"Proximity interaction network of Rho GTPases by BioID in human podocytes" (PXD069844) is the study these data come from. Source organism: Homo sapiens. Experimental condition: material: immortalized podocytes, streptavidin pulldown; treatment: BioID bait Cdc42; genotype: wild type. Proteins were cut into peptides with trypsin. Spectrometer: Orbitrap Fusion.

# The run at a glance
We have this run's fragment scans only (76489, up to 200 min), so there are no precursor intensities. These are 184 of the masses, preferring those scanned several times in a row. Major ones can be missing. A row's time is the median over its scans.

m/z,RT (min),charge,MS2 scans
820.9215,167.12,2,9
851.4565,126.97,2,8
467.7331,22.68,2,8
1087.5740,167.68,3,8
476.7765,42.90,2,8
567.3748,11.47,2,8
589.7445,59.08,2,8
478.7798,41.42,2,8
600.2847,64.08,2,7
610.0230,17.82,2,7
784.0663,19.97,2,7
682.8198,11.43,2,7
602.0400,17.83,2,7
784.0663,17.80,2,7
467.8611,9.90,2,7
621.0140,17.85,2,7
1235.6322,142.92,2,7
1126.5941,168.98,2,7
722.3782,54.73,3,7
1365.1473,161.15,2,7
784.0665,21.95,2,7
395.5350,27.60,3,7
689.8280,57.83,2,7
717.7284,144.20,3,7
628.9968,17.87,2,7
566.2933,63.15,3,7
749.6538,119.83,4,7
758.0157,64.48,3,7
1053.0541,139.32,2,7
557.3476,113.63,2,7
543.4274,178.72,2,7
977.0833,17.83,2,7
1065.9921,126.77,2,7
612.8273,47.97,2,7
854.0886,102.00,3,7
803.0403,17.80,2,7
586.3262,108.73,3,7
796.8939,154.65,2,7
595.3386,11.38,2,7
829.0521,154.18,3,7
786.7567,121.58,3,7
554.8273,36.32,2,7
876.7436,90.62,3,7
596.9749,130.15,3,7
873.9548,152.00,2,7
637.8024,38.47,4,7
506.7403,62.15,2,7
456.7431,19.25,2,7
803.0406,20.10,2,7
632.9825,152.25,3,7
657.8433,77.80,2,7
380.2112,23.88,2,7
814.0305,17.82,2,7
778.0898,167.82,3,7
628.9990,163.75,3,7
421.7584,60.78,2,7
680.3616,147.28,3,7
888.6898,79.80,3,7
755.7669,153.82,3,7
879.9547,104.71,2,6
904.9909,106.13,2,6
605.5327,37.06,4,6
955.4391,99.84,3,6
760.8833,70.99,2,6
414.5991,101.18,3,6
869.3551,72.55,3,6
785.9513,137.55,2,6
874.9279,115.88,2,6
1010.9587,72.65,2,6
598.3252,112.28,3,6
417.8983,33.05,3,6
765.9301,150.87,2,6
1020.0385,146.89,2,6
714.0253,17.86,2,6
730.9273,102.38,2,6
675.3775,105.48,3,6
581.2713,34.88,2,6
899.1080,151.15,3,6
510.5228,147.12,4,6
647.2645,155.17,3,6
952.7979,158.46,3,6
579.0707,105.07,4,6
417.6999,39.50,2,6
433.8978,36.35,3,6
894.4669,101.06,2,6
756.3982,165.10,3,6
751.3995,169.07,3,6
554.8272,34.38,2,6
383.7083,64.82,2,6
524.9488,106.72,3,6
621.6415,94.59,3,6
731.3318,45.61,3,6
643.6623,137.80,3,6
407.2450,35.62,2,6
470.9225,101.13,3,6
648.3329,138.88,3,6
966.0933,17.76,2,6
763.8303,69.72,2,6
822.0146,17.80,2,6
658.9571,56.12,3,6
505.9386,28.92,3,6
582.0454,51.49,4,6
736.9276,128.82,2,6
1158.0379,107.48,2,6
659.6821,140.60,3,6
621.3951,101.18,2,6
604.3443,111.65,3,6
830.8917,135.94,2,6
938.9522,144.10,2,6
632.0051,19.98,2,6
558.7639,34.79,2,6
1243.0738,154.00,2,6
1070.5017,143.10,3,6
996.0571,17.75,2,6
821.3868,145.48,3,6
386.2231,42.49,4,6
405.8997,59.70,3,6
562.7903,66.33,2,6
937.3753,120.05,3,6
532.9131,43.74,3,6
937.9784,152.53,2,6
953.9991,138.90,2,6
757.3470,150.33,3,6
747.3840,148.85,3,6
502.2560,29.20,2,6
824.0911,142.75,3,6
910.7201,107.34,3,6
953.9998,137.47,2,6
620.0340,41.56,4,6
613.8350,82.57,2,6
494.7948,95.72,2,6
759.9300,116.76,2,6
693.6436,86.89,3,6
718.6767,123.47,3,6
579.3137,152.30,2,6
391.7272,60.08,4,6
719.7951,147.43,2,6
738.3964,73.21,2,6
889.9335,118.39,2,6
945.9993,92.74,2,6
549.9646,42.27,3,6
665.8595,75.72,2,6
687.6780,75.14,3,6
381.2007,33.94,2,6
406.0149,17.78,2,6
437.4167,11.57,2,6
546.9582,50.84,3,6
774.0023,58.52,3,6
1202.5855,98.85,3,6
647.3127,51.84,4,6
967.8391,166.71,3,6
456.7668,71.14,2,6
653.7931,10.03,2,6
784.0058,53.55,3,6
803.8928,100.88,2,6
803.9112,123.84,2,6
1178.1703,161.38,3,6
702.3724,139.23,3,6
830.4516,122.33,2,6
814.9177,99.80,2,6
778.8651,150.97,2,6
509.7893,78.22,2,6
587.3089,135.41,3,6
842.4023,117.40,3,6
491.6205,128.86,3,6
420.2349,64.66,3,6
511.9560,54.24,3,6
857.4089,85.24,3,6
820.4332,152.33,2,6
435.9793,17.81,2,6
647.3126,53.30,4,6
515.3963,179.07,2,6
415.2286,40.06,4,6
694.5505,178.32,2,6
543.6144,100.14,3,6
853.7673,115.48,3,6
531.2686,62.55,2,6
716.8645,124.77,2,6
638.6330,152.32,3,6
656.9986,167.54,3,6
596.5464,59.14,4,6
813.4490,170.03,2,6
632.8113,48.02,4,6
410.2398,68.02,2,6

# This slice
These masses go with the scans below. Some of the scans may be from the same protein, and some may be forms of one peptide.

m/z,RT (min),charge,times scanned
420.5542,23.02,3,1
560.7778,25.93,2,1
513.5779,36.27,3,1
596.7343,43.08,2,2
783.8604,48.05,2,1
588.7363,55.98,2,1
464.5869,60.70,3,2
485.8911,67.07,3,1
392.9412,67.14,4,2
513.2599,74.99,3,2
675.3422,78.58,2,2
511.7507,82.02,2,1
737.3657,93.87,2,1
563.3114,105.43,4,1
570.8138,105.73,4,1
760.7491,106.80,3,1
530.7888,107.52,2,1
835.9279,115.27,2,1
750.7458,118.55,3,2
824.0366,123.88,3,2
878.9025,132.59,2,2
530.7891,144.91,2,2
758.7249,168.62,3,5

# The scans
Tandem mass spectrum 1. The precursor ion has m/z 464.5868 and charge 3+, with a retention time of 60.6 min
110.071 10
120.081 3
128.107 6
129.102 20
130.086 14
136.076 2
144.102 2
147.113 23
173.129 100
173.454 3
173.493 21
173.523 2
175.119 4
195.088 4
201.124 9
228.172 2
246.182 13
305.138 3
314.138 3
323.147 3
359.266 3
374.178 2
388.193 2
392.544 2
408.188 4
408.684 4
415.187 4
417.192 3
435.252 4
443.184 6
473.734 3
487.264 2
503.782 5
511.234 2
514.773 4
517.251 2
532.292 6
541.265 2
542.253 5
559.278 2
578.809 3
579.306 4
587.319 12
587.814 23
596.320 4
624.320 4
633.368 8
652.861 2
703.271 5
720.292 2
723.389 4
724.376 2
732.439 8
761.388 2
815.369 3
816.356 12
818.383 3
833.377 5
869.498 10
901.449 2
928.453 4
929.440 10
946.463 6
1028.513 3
Plausible peptides:
1. SIQGHHVC(+58.01)LLVK, probability 99%
Peak labels: 147.113: y1, 246.182: y2, 359.266: y3, 633.368: y5, 732.439: y6, 869.498: y7, 435.252: y7^2, 503.782: y8^2, 532.292: y9^2, 596.320: y10^2, 652.861: y11^2, 201.124: b2, 517.251: b9^2, 129.102: y1-H2O, 130.086: y1-NH3, 228.172: y2-H2O, 587.814: y10-NH3^2, 173.129: a2, 195.088: int GH, 323.147: int QGH, 374.178: int VC(+58.01)L, 388.193: int C(+58.01)LL, 487.264: int VC(+58.01)LL, 511.234: int HVC(+58.01)L, 110.071: imm H

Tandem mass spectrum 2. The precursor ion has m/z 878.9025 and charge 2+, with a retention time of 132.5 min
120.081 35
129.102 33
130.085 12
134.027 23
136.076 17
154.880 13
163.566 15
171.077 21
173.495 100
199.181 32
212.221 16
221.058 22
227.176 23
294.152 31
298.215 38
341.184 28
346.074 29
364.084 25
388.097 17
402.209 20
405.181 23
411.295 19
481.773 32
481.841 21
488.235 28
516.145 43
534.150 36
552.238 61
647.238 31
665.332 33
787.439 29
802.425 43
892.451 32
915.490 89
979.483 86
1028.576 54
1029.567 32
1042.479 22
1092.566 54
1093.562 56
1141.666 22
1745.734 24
Plausible peptides:
1. C(+58.01)SDSTLLSNLLEEM(+15.99)K, probability 90%
Peak labels: 294.152: y2, 552.238: y4, 892.451: y7, 979.483: y8, 1092.566: y9, 364.084: b3, 129.102: y1-H2O, 130.085: y1-NH3, 405.181: y3-H2O, 488.235: y4-CH4SO, 915.490: y8-CH4SO, 1028.576: y9-CH4SO, 346.074: b3-H2O, 534.150: b5-H2O, 647.238: b6-H2O, 134.027: a1, 221.058: a2, 1093.562: y9 iso1

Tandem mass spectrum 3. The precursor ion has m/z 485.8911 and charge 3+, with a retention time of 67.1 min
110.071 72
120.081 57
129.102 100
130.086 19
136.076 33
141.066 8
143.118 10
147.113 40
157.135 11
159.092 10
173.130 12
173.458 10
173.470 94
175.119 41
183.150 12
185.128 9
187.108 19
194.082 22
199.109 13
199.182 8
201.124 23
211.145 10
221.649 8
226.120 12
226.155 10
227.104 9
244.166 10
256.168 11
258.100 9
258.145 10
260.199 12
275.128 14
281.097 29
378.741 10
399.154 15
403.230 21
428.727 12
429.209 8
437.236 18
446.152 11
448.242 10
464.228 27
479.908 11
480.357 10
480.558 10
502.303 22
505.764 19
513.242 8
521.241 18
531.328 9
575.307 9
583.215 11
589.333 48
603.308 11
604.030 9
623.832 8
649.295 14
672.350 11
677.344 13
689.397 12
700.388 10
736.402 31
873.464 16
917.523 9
Plausible peptides:
1. C(+58.01)FHHHFSVVER, probability 99%
Peak labels: 175.119: y1, 403.230: y3, 502.303: y4, 589.333: y5, 736.402: y6, 873.464: y7, 437.236: y7^2, 505.764: y8^2, 446.152: b3, 583.215: b4, 428.727: y7-NH3^2, 281.097: a2, 110.071: imm H, 120.081: imm F

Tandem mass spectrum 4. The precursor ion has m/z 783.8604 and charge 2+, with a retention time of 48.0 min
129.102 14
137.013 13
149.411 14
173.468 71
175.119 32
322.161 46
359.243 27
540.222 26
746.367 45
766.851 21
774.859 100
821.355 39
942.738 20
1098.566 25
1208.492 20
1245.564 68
Plausible peptides:
1. (+27.99)-HRPSEADEEELAR, probability 35%
Peak labels: 175.119: y1, 359.243: y3, 746.367: y6, 1245.564: y11, 322.161: b2, 821.355: b7, 540.222: b9^2, 1208.492: b10, 774.859: precursor-H2O^2

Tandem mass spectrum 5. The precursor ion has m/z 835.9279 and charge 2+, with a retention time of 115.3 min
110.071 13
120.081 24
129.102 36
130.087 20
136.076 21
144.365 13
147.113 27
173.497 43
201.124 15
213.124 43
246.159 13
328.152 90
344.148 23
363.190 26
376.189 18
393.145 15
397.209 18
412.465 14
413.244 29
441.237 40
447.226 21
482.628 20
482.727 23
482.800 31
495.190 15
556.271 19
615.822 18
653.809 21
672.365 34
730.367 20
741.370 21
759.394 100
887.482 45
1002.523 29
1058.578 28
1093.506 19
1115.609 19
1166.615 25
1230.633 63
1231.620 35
Plausible peptides:
1. (+27.99)-ALDIDLDKPLADSEK, probability 85%
Peak labels: 147.113: y1, 363.190: y3, 759.394: y7, 887.482: y8, 1002.523: y9, 1115.609: y10, 1230.633: y11, 615.822: y11^2, 672.365: y12^2, 213.124: b2, 328.152: b3, 441.237: b4, 556.271: b5, 129.102: y1-H2O, 130.087: y1-NH3, 741.370: y7-H2O, 413.244: a4, 344.148: int DID, 397.209: int PLAD

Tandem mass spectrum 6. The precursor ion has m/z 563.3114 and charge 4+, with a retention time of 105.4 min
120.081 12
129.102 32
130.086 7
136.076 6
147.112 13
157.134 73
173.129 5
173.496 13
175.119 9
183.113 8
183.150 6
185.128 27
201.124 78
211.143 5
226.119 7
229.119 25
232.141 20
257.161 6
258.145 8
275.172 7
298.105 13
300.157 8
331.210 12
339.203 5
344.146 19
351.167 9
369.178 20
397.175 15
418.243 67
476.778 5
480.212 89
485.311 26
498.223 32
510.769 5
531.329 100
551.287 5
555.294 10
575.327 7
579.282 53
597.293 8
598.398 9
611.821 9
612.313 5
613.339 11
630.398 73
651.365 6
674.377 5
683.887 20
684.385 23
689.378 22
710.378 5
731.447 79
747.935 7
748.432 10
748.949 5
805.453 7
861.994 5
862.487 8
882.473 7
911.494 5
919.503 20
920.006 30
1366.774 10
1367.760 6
Plausible peptides:
1. ALDIDLDKPLADS(+27.99)EKLPIQK, probability 50%
2. ALDIDLDKPLADSEK(+27.99)LPIQK, probability 30%
Peak labels (best match): 147.112: y1, 275.172: y2, 485.311: y4, 598.398: y5, 1366.774: y12, 683.887: y12^2, 747.935: y13^2, 805.453: y14^2, 861.994: y15^2, 919.503: y16^2, 613.339: y16^3, 689.378: y18^3, 185.128: b2, 300.157: b3, 129.102: y1-H2O, 130.086: y1-NH3, 257.161: y2-H2O, 258.145: y2-NH3, 476.778: y8-H2O^2, 157.134: a2, 339.203: int PIQ, 344.146: int DID, 684.385: y12^2 iso1, 748.432: y13^2 iso1, 920.006: y16^2 iso1

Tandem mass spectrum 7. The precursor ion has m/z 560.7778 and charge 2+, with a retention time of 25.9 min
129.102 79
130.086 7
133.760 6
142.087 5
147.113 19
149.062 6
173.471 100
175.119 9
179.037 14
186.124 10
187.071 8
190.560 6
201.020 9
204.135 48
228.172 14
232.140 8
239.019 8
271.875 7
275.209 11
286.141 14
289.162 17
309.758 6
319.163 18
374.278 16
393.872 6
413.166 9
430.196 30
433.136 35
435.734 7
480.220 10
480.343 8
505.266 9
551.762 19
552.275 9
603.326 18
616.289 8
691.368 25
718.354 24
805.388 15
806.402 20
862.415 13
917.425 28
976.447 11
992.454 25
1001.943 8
Plausible peptides:
1. KGEN(+0.98)SVSVDGK, probability 98%
Peak labels: 147.113: y1, 204.135: y2, 319.163: y3, 505.266: y5, 691.368: y7, 806.402: y8, 992.454: y10, 186.124: b2, 430.196: b4, 616.289: b6, 917.425: b9, 129.102: y1-H2O, 130.086: y1-NH3, 413.166: b4-NH3, 552.275: precursor-NH3^2

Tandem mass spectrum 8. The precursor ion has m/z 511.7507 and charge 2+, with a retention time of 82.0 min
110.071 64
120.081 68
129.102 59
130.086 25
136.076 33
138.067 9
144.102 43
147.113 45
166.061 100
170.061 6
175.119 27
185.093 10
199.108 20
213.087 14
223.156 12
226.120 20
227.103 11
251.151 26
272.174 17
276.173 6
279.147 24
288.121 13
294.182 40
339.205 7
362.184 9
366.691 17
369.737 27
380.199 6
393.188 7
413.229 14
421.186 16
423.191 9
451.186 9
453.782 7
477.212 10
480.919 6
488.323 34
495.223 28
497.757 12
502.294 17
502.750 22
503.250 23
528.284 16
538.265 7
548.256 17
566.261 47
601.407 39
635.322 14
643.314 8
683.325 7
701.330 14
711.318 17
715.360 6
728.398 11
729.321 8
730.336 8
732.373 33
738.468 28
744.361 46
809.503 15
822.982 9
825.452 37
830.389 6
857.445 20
Plausible peptides:
1. (+27.99)-HLTDAYFK, probability 90%
Peak labels: 147.113: y1, 294.182: y2, 528.284: y4, 643.314: y5, 744.361: y6, 857.445: y7, 166.061: b1, 279.147: b2, 380.199: b3, 495.223: b4, 566.261: b5, 729.321: b6, 129.102: y1-H2O, 130.086: y1-NH3, 276.173: y2-H2O, 362.184: b3-H2O, 477.212: b4-H2O, 548.256: b5-H2O, 711.318: b6-H2O, 138.067: a1, 251.151: a2, 538.265: a5, 701.330: a6, 502.750: precursor-H2O^2, 288.121: int TDA, 451.186: int TDAY, 110.071: imm H, 120.081: imm F, 136.076: imm Y, 503.250: precursor-H2O^2 iso1

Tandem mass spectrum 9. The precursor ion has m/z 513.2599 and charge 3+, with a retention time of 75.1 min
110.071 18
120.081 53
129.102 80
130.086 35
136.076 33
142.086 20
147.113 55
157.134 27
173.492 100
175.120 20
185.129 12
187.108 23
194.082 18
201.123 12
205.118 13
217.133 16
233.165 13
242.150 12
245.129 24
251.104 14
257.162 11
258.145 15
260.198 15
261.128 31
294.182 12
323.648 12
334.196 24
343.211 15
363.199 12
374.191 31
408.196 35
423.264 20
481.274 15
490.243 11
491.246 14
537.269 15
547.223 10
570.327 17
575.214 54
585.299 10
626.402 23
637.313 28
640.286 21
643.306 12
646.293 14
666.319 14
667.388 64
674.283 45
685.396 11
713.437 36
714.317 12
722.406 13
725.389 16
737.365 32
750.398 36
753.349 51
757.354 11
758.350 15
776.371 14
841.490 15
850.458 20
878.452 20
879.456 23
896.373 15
Plausible peptides:
1. K(+58.01)QEQANNPFYIK, probability 65%
Peak labels: 147.113: y1, 260.198: y2, 423.264: y3, 570.327: y4, 667.388: y5, 334.196: y5^2, 643.306: b5, 757.354: b6, 129.102: y1-H2O, 130.086: y1-NH3, 878.452: y7-NH3, 408.196: int PFY, 120.081: imm F, 136.076: imm Y

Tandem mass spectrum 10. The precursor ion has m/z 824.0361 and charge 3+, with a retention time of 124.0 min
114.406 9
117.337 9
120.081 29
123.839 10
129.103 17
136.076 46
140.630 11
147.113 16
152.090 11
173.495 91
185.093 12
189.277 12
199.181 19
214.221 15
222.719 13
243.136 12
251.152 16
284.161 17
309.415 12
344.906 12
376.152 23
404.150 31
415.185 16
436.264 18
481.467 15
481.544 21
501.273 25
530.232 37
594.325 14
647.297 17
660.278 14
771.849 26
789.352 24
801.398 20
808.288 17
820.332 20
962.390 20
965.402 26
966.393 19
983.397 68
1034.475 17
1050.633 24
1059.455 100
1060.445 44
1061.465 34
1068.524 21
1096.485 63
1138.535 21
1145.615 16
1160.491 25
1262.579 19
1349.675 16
Plausible peptides:
1. LHFSC(+58.01)SSYLITTPC(+58.01)YSDAFAK, probability 90%
Peak labels: 147.113: y1, 962.390: y8, 1059.455: y9, 530.232: y9^2, 1160.491: y10, 251.152: b2, 820.332: b7, 983.397: b8, 1096.485: b9, 129.103: y1-H2O, 120.081: imm F, 136.076: imm Y

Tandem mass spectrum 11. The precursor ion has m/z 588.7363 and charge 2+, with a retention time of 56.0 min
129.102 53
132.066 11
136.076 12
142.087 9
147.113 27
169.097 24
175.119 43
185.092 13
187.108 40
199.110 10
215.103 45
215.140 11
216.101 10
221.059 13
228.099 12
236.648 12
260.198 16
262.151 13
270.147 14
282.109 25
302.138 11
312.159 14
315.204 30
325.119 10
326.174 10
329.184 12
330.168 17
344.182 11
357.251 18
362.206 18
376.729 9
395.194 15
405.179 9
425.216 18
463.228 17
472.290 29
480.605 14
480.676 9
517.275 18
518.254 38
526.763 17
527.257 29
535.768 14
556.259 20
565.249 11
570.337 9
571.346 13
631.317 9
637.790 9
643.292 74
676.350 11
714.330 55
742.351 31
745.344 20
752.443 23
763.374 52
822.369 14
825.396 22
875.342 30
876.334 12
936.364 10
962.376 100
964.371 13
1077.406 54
Plausible peptides:
1. VDSC(+58.01)ASMYSR, probability 99%
Peak labels: 175.119: y1, 262.151: y2, 425.216: y3, 556.259: y4, 643.292: y5, 714.330: y6, 875.342: y7, 962.376: y8, 1077.406: y9, 215.103: b2, 302.138: b3, 187.108: a2, 136.076: imm Y

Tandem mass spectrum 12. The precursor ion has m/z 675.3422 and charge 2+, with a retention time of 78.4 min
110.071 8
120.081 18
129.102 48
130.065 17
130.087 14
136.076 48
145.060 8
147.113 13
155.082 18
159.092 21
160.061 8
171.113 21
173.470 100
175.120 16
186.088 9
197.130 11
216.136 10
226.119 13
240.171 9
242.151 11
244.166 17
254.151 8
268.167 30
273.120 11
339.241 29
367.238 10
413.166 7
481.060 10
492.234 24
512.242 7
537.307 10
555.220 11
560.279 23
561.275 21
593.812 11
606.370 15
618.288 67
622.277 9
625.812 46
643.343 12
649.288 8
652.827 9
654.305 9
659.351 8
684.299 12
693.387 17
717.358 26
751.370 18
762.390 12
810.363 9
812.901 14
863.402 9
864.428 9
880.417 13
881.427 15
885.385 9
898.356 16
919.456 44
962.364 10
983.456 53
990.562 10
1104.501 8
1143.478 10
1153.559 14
Plausible peptides:
1. VPGLPM(+15.99)SDQYVK, probability 99%
Peak labels: 147.113: y1, 537.307: y4, 983.456: y8, 492.234: y8^2, 1153.559: y10, 625.812: y11^2, 197.130: b2, 254.151: b3, 367.238: b4, 1104.501: b10, 129.102: y1-H2O, 130.087: y1-NH3, 919.456: y8-CH4SO, 593.812: y11-CH4SO^2, 339.241: a4, 643.343: precursor-CH4SO^2, 268.167: int PGL, 136.076: imm Y

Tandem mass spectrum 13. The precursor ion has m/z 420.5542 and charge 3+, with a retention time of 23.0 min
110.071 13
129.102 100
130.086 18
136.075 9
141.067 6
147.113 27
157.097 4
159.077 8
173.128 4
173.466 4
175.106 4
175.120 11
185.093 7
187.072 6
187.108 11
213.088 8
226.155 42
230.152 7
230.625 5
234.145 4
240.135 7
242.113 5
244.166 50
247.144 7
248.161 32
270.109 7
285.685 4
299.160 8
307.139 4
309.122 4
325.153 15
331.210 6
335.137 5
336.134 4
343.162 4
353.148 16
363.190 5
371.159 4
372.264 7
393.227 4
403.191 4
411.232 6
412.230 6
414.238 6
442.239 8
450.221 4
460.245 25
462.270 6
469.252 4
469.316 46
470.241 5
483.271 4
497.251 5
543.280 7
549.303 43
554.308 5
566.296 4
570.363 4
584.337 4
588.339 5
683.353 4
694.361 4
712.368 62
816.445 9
Plausible peptides:
1. AGEK(+58.01)VEKPDTK, probability 60%
Peak labels: 147.113: y1, 248.161: y2, 363.190: y3, 460.245: y4, 230.625: y4^2, 588.339: y5, 816.445: y7, 566.296: y9^2, 543.280: b5, 129.102: y1-H2O, 130.086: y1-NH3, 230.152: y2-H2O

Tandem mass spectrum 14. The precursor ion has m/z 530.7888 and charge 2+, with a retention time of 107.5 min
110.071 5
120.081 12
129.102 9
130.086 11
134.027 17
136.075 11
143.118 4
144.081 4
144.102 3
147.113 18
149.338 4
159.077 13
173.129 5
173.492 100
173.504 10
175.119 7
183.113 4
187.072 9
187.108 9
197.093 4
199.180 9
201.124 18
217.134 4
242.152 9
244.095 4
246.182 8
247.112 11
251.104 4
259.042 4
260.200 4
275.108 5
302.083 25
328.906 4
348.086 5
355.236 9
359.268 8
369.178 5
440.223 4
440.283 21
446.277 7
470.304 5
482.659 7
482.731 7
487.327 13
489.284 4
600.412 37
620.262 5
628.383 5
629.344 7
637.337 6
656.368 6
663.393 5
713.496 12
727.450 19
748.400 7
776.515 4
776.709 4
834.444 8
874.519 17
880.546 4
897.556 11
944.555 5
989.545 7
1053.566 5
Plausible peptides:
1. (+27.99)-ASC(+58.01)ILQLVK, probability 45%
2. AS(+27.99)C(+58.01)ILQLVK, probability 40%
Peak labels (best match): 147.113: y1, 246.182: y2, 359.268: y3, 487.327: y4, 600.412: y5, 713.496: y6, 874.519: y7, 187.072: b2, 348.086: b3, 129.102: y1-H2O, 130.086: y1-NH3, 470.304: y4-NH3, 159.077: a2, 355.236: int ILQ

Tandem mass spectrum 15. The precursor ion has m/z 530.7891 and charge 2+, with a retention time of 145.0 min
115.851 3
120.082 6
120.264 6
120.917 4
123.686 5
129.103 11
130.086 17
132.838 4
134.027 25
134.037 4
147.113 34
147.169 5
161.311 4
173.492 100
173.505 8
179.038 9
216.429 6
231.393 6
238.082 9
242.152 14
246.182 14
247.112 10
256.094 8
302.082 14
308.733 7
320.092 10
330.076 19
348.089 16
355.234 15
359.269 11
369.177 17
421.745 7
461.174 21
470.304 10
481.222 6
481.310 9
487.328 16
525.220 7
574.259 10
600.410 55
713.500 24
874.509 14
Plausible peptides:
1. (+27.99)-ASC(+58.01)ILQLVK, probability 90%
Peak labels: 147.113: y1, 246.182: y2, 359.269: y3, 487.328: y4, 600.410: y5, 713.500: y6, 874.509: y7, 348.089: b3, 461.174: b4, 574.259: b5, 129.103: y1-H2O, 130.086: y1-NH3, 470.304: y4-NH3, 330.076: b3-H2O, 320.092: a3, 242.152: int LQ, 355.234: int ILQ

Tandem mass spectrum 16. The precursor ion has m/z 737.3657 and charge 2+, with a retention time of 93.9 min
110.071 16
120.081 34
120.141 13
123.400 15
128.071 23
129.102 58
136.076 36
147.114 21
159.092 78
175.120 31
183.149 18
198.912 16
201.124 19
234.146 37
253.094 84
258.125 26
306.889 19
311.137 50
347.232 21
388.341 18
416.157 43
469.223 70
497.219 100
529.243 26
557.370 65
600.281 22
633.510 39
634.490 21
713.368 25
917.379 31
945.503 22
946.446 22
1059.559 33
Plausible peptides:
1. (+27.99)-SHYLADSDPLISK, probability 65%
2. S(+27.99)HYLADSDPLISK, probability 20%
Peak labels (best match): 147.114: y1, 234.146: y2, 347.232: y3, 557.370: y5, 945.503: y9, 253.094: b2, 416.157: b3, 529.243: b4, 600.281: b5, 917.379: b8, 129.102: y1-H2O, 110.071: imm H, 136.076: imm Y

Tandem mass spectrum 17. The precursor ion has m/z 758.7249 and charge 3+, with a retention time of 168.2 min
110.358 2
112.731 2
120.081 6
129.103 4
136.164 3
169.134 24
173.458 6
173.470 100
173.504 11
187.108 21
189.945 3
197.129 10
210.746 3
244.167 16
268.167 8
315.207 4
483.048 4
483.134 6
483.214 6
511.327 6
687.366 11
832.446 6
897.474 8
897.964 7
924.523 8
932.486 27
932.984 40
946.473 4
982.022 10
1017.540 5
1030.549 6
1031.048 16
Plausible peptides:
1. DVPVAEEVSALFAGELNPVAPK plus a sodium ion in place of a proton (+21.982 Da), site not determined, probability 40%
Peak labels: 244.167: y2, 315.207: y3, 511.327: y5, 924.523: y9, 832.446: y16^2, 932.486: y18^2, 982.022: y19^2, 1030.549: y20^2, 687.366: y20^3, 129.103: y1-H2O, 187.108: a2, 268.167: int PVA, 120.081: imm F, 932.984: y18^2 iso1

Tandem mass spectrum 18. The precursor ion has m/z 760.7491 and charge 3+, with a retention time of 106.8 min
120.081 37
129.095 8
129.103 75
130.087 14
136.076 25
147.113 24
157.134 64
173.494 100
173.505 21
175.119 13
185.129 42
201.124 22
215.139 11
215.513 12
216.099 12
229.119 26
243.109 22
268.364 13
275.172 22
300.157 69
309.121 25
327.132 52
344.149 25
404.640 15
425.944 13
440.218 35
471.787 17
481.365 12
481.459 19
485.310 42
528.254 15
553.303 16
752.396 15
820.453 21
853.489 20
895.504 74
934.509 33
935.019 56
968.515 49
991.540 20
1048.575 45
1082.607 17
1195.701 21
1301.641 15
Plausible peptides:
1. ALDIDLDK(+58.01)PLADSEKLPIQK, probability 30%
Peak labels: 147.113: y1, 275.172: y2, 485.310: y4, 471.787: y8^2, 820.453: y14^2, 934.509: y16^2, 185.129: b2, 300.157: b3, 129.103: y1-H2O, 130.087: y1-NH3, 157.134: a2, 344.149: int DID, 935.019: y16^2 iso1

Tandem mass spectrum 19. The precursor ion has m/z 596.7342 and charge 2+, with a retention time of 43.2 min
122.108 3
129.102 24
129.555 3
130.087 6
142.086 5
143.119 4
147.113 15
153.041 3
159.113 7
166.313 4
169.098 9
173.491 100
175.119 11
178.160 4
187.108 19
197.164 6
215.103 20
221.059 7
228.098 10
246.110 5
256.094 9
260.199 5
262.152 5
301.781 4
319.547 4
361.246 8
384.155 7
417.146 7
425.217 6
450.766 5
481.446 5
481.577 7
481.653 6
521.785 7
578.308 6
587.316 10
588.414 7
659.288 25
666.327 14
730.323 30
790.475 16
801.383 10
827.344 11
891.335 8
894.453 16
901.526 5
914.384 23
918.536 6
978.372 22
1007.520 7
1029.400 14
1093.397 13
Against scan 11, this peptide measures about 16.00 Da heavier. Recurring here: scan 11's b2, y1, y2 and y3. Moved by the same mass: scan 11's y5 to 659.288, y6 to 730.323, y7 to 891.335, y8 to 978.372, y9 to 1093.397.
Plausible peptides:
1. VDSC(+58.01)ASM(+15.99)YSR, probability 99%
Peak labels: 175.119: y1, 262.152: y2, 425.217: y3, 659.288: y5, 730.323: y6, 891.335: y7, 978.372: y8, 1093.397: y9, 215.103: b2, 666.327: y6-CH4SO, 827.344: y7-CH4SO, 1029.400: y9-CH4SO, 187.108: a2

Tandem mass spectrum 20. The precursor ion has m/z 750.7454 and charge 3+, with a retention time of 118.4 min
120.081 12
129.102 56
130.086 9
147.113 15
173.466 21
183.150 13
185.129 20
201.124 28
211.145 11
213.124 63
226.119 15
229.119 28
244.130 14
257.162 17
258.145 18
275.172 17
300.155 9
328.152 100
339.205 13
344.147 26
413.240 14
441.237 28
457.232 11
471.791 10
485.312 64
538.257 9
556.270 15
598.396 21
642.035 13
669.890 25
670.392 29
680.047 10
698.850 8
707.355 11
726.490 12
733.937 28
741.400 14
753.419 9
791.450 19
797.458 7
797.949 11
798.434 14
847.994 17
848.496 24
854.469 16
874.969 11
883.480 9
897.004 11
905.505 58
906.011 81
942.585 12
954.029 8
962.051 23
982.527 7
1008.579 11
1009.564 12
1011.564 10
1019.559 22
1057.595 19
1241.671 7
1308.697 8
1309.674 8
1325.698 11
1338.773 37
Compared with scan 5, this peptide measures about 579.37 Da heavier. Recurring here: scan 5's b2, b3, b4, b5 and y1. Shifted by that mass, divided by the ion's charge: that scan's y7 to 1338.773 (y12 here), y11^2 to 905.505 (y16^2 here), y12^2 to 962.051 (y17^2 here).
Plausible peptides:
1. (+27.99)-ALDIDLDKPLADSEKLPIQK, probability 80%
Peak labels: 147.113: y1, 275.172: y2, 485.312: y4, 598.396: y5, 726.490: y6, 471.791: y8^2, 1057.595: y9, 1338.773: y12, 669.890: y12^2, 733.937: y13^2, 791.450: y14^2, 847.994: y15^2, 905.505: y16^2, 962.051: y17^2, 1019.559: y18^2, 680.047: y18^3, 213.124: b2, 328.152: b3, 441.237: b4, 556.270: b5, 883.480: b16^2, 129.102: y1-H2O, 130.086: y1-NH3, 257.162: y2-H2O, 258.145: y2-NH3, 897.004: y16-NH3^2, 538.257: b5-H2O, 185.129: a2, 300.155: a3, 413.240: a4, 183.150: int PL-CO, 201.124: int LD-CO, 211.145: int PL, 229.119: int LD, 244.130: int DK, 339.205: int PIQ, 344.147: int DID, 457.232: int LDID, 670.392: y12^2 iso1, 848.496: y15^2 iso1, 906.011: y16^2 iso1

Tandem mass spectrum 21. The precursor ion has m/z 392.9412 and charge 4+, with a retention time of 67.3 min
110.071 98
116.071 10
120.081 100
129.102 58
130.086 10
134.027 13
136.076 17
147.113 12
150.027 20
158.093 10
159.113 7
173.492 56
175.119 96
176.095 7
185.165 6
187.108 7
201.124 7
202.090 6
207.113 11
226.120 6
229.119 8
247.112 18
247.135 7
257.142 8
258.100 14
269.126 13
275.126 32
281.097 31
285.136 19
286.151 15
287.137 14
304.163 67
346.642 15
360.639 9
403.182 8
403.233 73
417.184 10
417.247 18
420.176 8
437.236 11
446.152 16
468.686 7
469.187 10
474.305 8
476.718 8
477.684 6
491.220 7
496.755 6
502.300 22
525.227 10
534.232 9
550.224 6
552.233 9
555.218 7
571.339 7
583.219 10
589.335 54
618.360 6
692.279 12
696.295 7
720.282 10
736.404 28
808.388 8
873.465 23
Compared with scan 3, this peptide measures about 113.08 Da heavier. The peaks in common include scan 3's y1, y3, y4, y5, y6, y7 and y7^2. Moved by the same mass: that scan's b4 to 696.295 (b5 here).
Plausible peptides:
1. IC(+58.01)FHHHFSVVER, probability 99%
Peak labels: 175.119: y1, 304.163: y2, 403.233: y3, 502.300: y4, 589.335: y5, 736.404: y6, 873.465: y7, 437.236: y7^2, 696.295: b5, 417.184: b6^2, 534.232: b8^2, 158.093: y1-NH3, 286.151: y2-H2O, 287.137: y2-NH3, 496.755: y8-H2O^2, 525.227: b8-H2O^2, 247.112: a2, 159.113: int SV-CO, 187.108: int SV, 201.124: int VE-CO, 229.119: int VE, 257.142: int FH-CO, 275.126: int HH, 285.136: int FH, 446.152: int C(+58.01)FH, 110.071: imm H, 120.081: imm F

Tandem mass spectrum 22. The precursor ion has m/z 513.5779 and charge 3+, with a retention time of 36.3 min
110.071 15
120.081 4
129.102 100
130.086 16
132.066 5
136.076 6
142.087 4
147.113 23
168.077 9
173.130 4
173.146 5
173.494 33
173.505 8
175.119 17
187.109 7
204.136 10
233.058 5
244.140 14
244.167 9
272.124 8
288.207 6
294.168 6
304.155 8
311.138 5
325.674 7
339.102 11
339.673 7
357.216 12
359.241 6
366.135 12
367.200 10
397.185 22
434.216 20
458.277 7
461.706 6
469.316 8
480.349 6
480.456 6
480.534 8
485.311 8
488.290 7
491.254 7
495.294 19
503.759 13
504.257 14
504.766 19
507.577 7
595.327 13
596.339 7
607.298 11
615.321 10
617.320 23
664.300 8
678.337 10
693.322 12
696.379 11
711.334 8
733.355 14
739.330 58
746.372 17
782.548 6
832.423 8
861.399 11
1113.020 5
Plausible peptides:
1. HRPSEADEEELAR, probability 99%
Peak labels: 175.119: y1, 359.241: y3, 488.290: y4, 617.320: y5, 746.372: y6, 861.399: y7, 294.168: b2, 607.298: b5, 304.155: b5^2, 678.337: b6, 339.673: b6^2, 397.185: b7^2, 461.706: b8^2, 187.109: b3-H2O^2, 507.577: precursor-H2O^3, 110.071: imm H

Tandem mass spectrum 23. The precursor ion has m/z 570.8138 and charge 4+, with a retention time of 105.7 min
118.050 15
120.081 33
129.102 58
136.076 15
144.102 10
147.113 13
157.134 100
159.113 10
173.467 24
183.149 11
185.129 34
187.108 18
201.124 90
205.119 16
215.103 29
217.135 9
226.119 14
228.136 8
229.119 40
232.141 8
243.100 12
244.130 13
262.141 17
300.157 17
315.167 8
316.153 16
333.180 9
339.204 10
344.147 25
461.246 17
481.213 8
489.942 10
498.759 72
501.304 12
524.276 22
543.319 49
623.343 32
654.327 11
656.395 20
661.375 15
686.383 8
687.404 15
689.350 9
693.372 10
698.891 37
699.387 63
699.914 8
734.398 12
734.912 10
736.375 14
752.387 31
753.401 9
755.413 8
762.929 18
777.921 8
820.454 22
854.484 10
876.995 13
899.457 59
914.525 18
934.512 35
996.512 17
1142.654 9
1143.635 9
Plausible peptides: unknown

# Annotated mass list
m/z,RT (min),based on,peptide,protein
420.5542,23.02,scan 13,AGEK(+58.01)VEKPDTK (uncertain),"RPL6, if the peptide is right"
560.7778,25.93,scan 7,KGEN(+0.98)SVSVDGK,AP3D1
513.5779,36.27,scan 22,HRPSEADEEELAR,AP3D1
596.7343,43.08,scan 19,VDSC(+58.01)ASM(+15.99)YSR,AP3D1
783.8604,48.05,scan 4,(+27.99)-HRPSEADEEELAR (only a guess),"AP3D1, if the peptide is right"
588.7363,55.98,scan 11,VDSC(+58.01)ASMYSR,AP3D1
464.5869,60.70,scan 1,SIQGHHVC(+58.01)LLVK,AP3D1
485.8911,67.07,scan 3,C(+58.01)FHHHFSVVER,AP3D1
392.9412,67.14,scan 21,IC(+58.01)FHHHFSVVER,AP3D1
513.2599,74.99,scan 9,K(+58.01)QEQANNPFYIK (uncertain),"AP3D1, if the peptide is right"
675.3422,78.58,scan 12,VPGLPM(+15.99)SDQYVK,AP3D1
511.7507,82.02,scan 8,(+27.99)-HLTDAYFK,RPL6
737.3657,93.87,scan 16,(+27.99)-SHYLADSDPLISK (site uncertain),ABLIM3
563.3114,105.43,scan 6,ALDIDLDKPLADS(+27.99)EKLPIQK (site uncertain),AP3D1
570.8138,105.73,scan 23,unknown,-
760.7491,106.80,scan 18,ALDIDLDK(+58.01)PLADSEKLPIQK (only a guess),"AP3D1, if the peptide is right"
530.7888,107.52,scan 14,(+27.99)-ASC(+58.01)ILQLVK (site uncertain),AP3D1
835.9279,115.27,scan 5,(+27.99)-ALDIDLDKPLADSEK,AP3D1
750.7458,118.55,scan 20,(+27.99)-ALDIDLDKPLADSEKLPIQK (uncertain),"AP3D1, if the peptide is right"
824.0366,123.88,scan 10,LHFSC(+58.01)SSYLITTPC(+58.01)YSDAFAK,AP3D1
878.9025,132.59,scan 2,C(+58.01)SDSTLLSNLLEEM(+15.99)K,AP3D1
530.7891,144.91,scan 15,(+27.99)-ASC(+58.01)ILQLVK,AP3D1
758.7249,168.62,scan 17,DVPVAEEVSALFAGELNPVAPK with a sodium ion in place of a proton (+21.982 Da) (unlocalised) (only a guess),"AP3D1, if the peptide is right"

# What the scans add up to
- Scans 1, 2, 3, 5, 6, 7, 10, 11, 12, 14, 15, 19, 21 and 22: 12 peptides of AP-3 complex subunit delta-1 (AP3D1, O14617). These scans cover residues 572-580, 655-667, 715-726, 801-820, 1040-1060 and 1088-1147 of its 1153 residues. Scans 4, 9, 17, 18 and 20 may belong here too.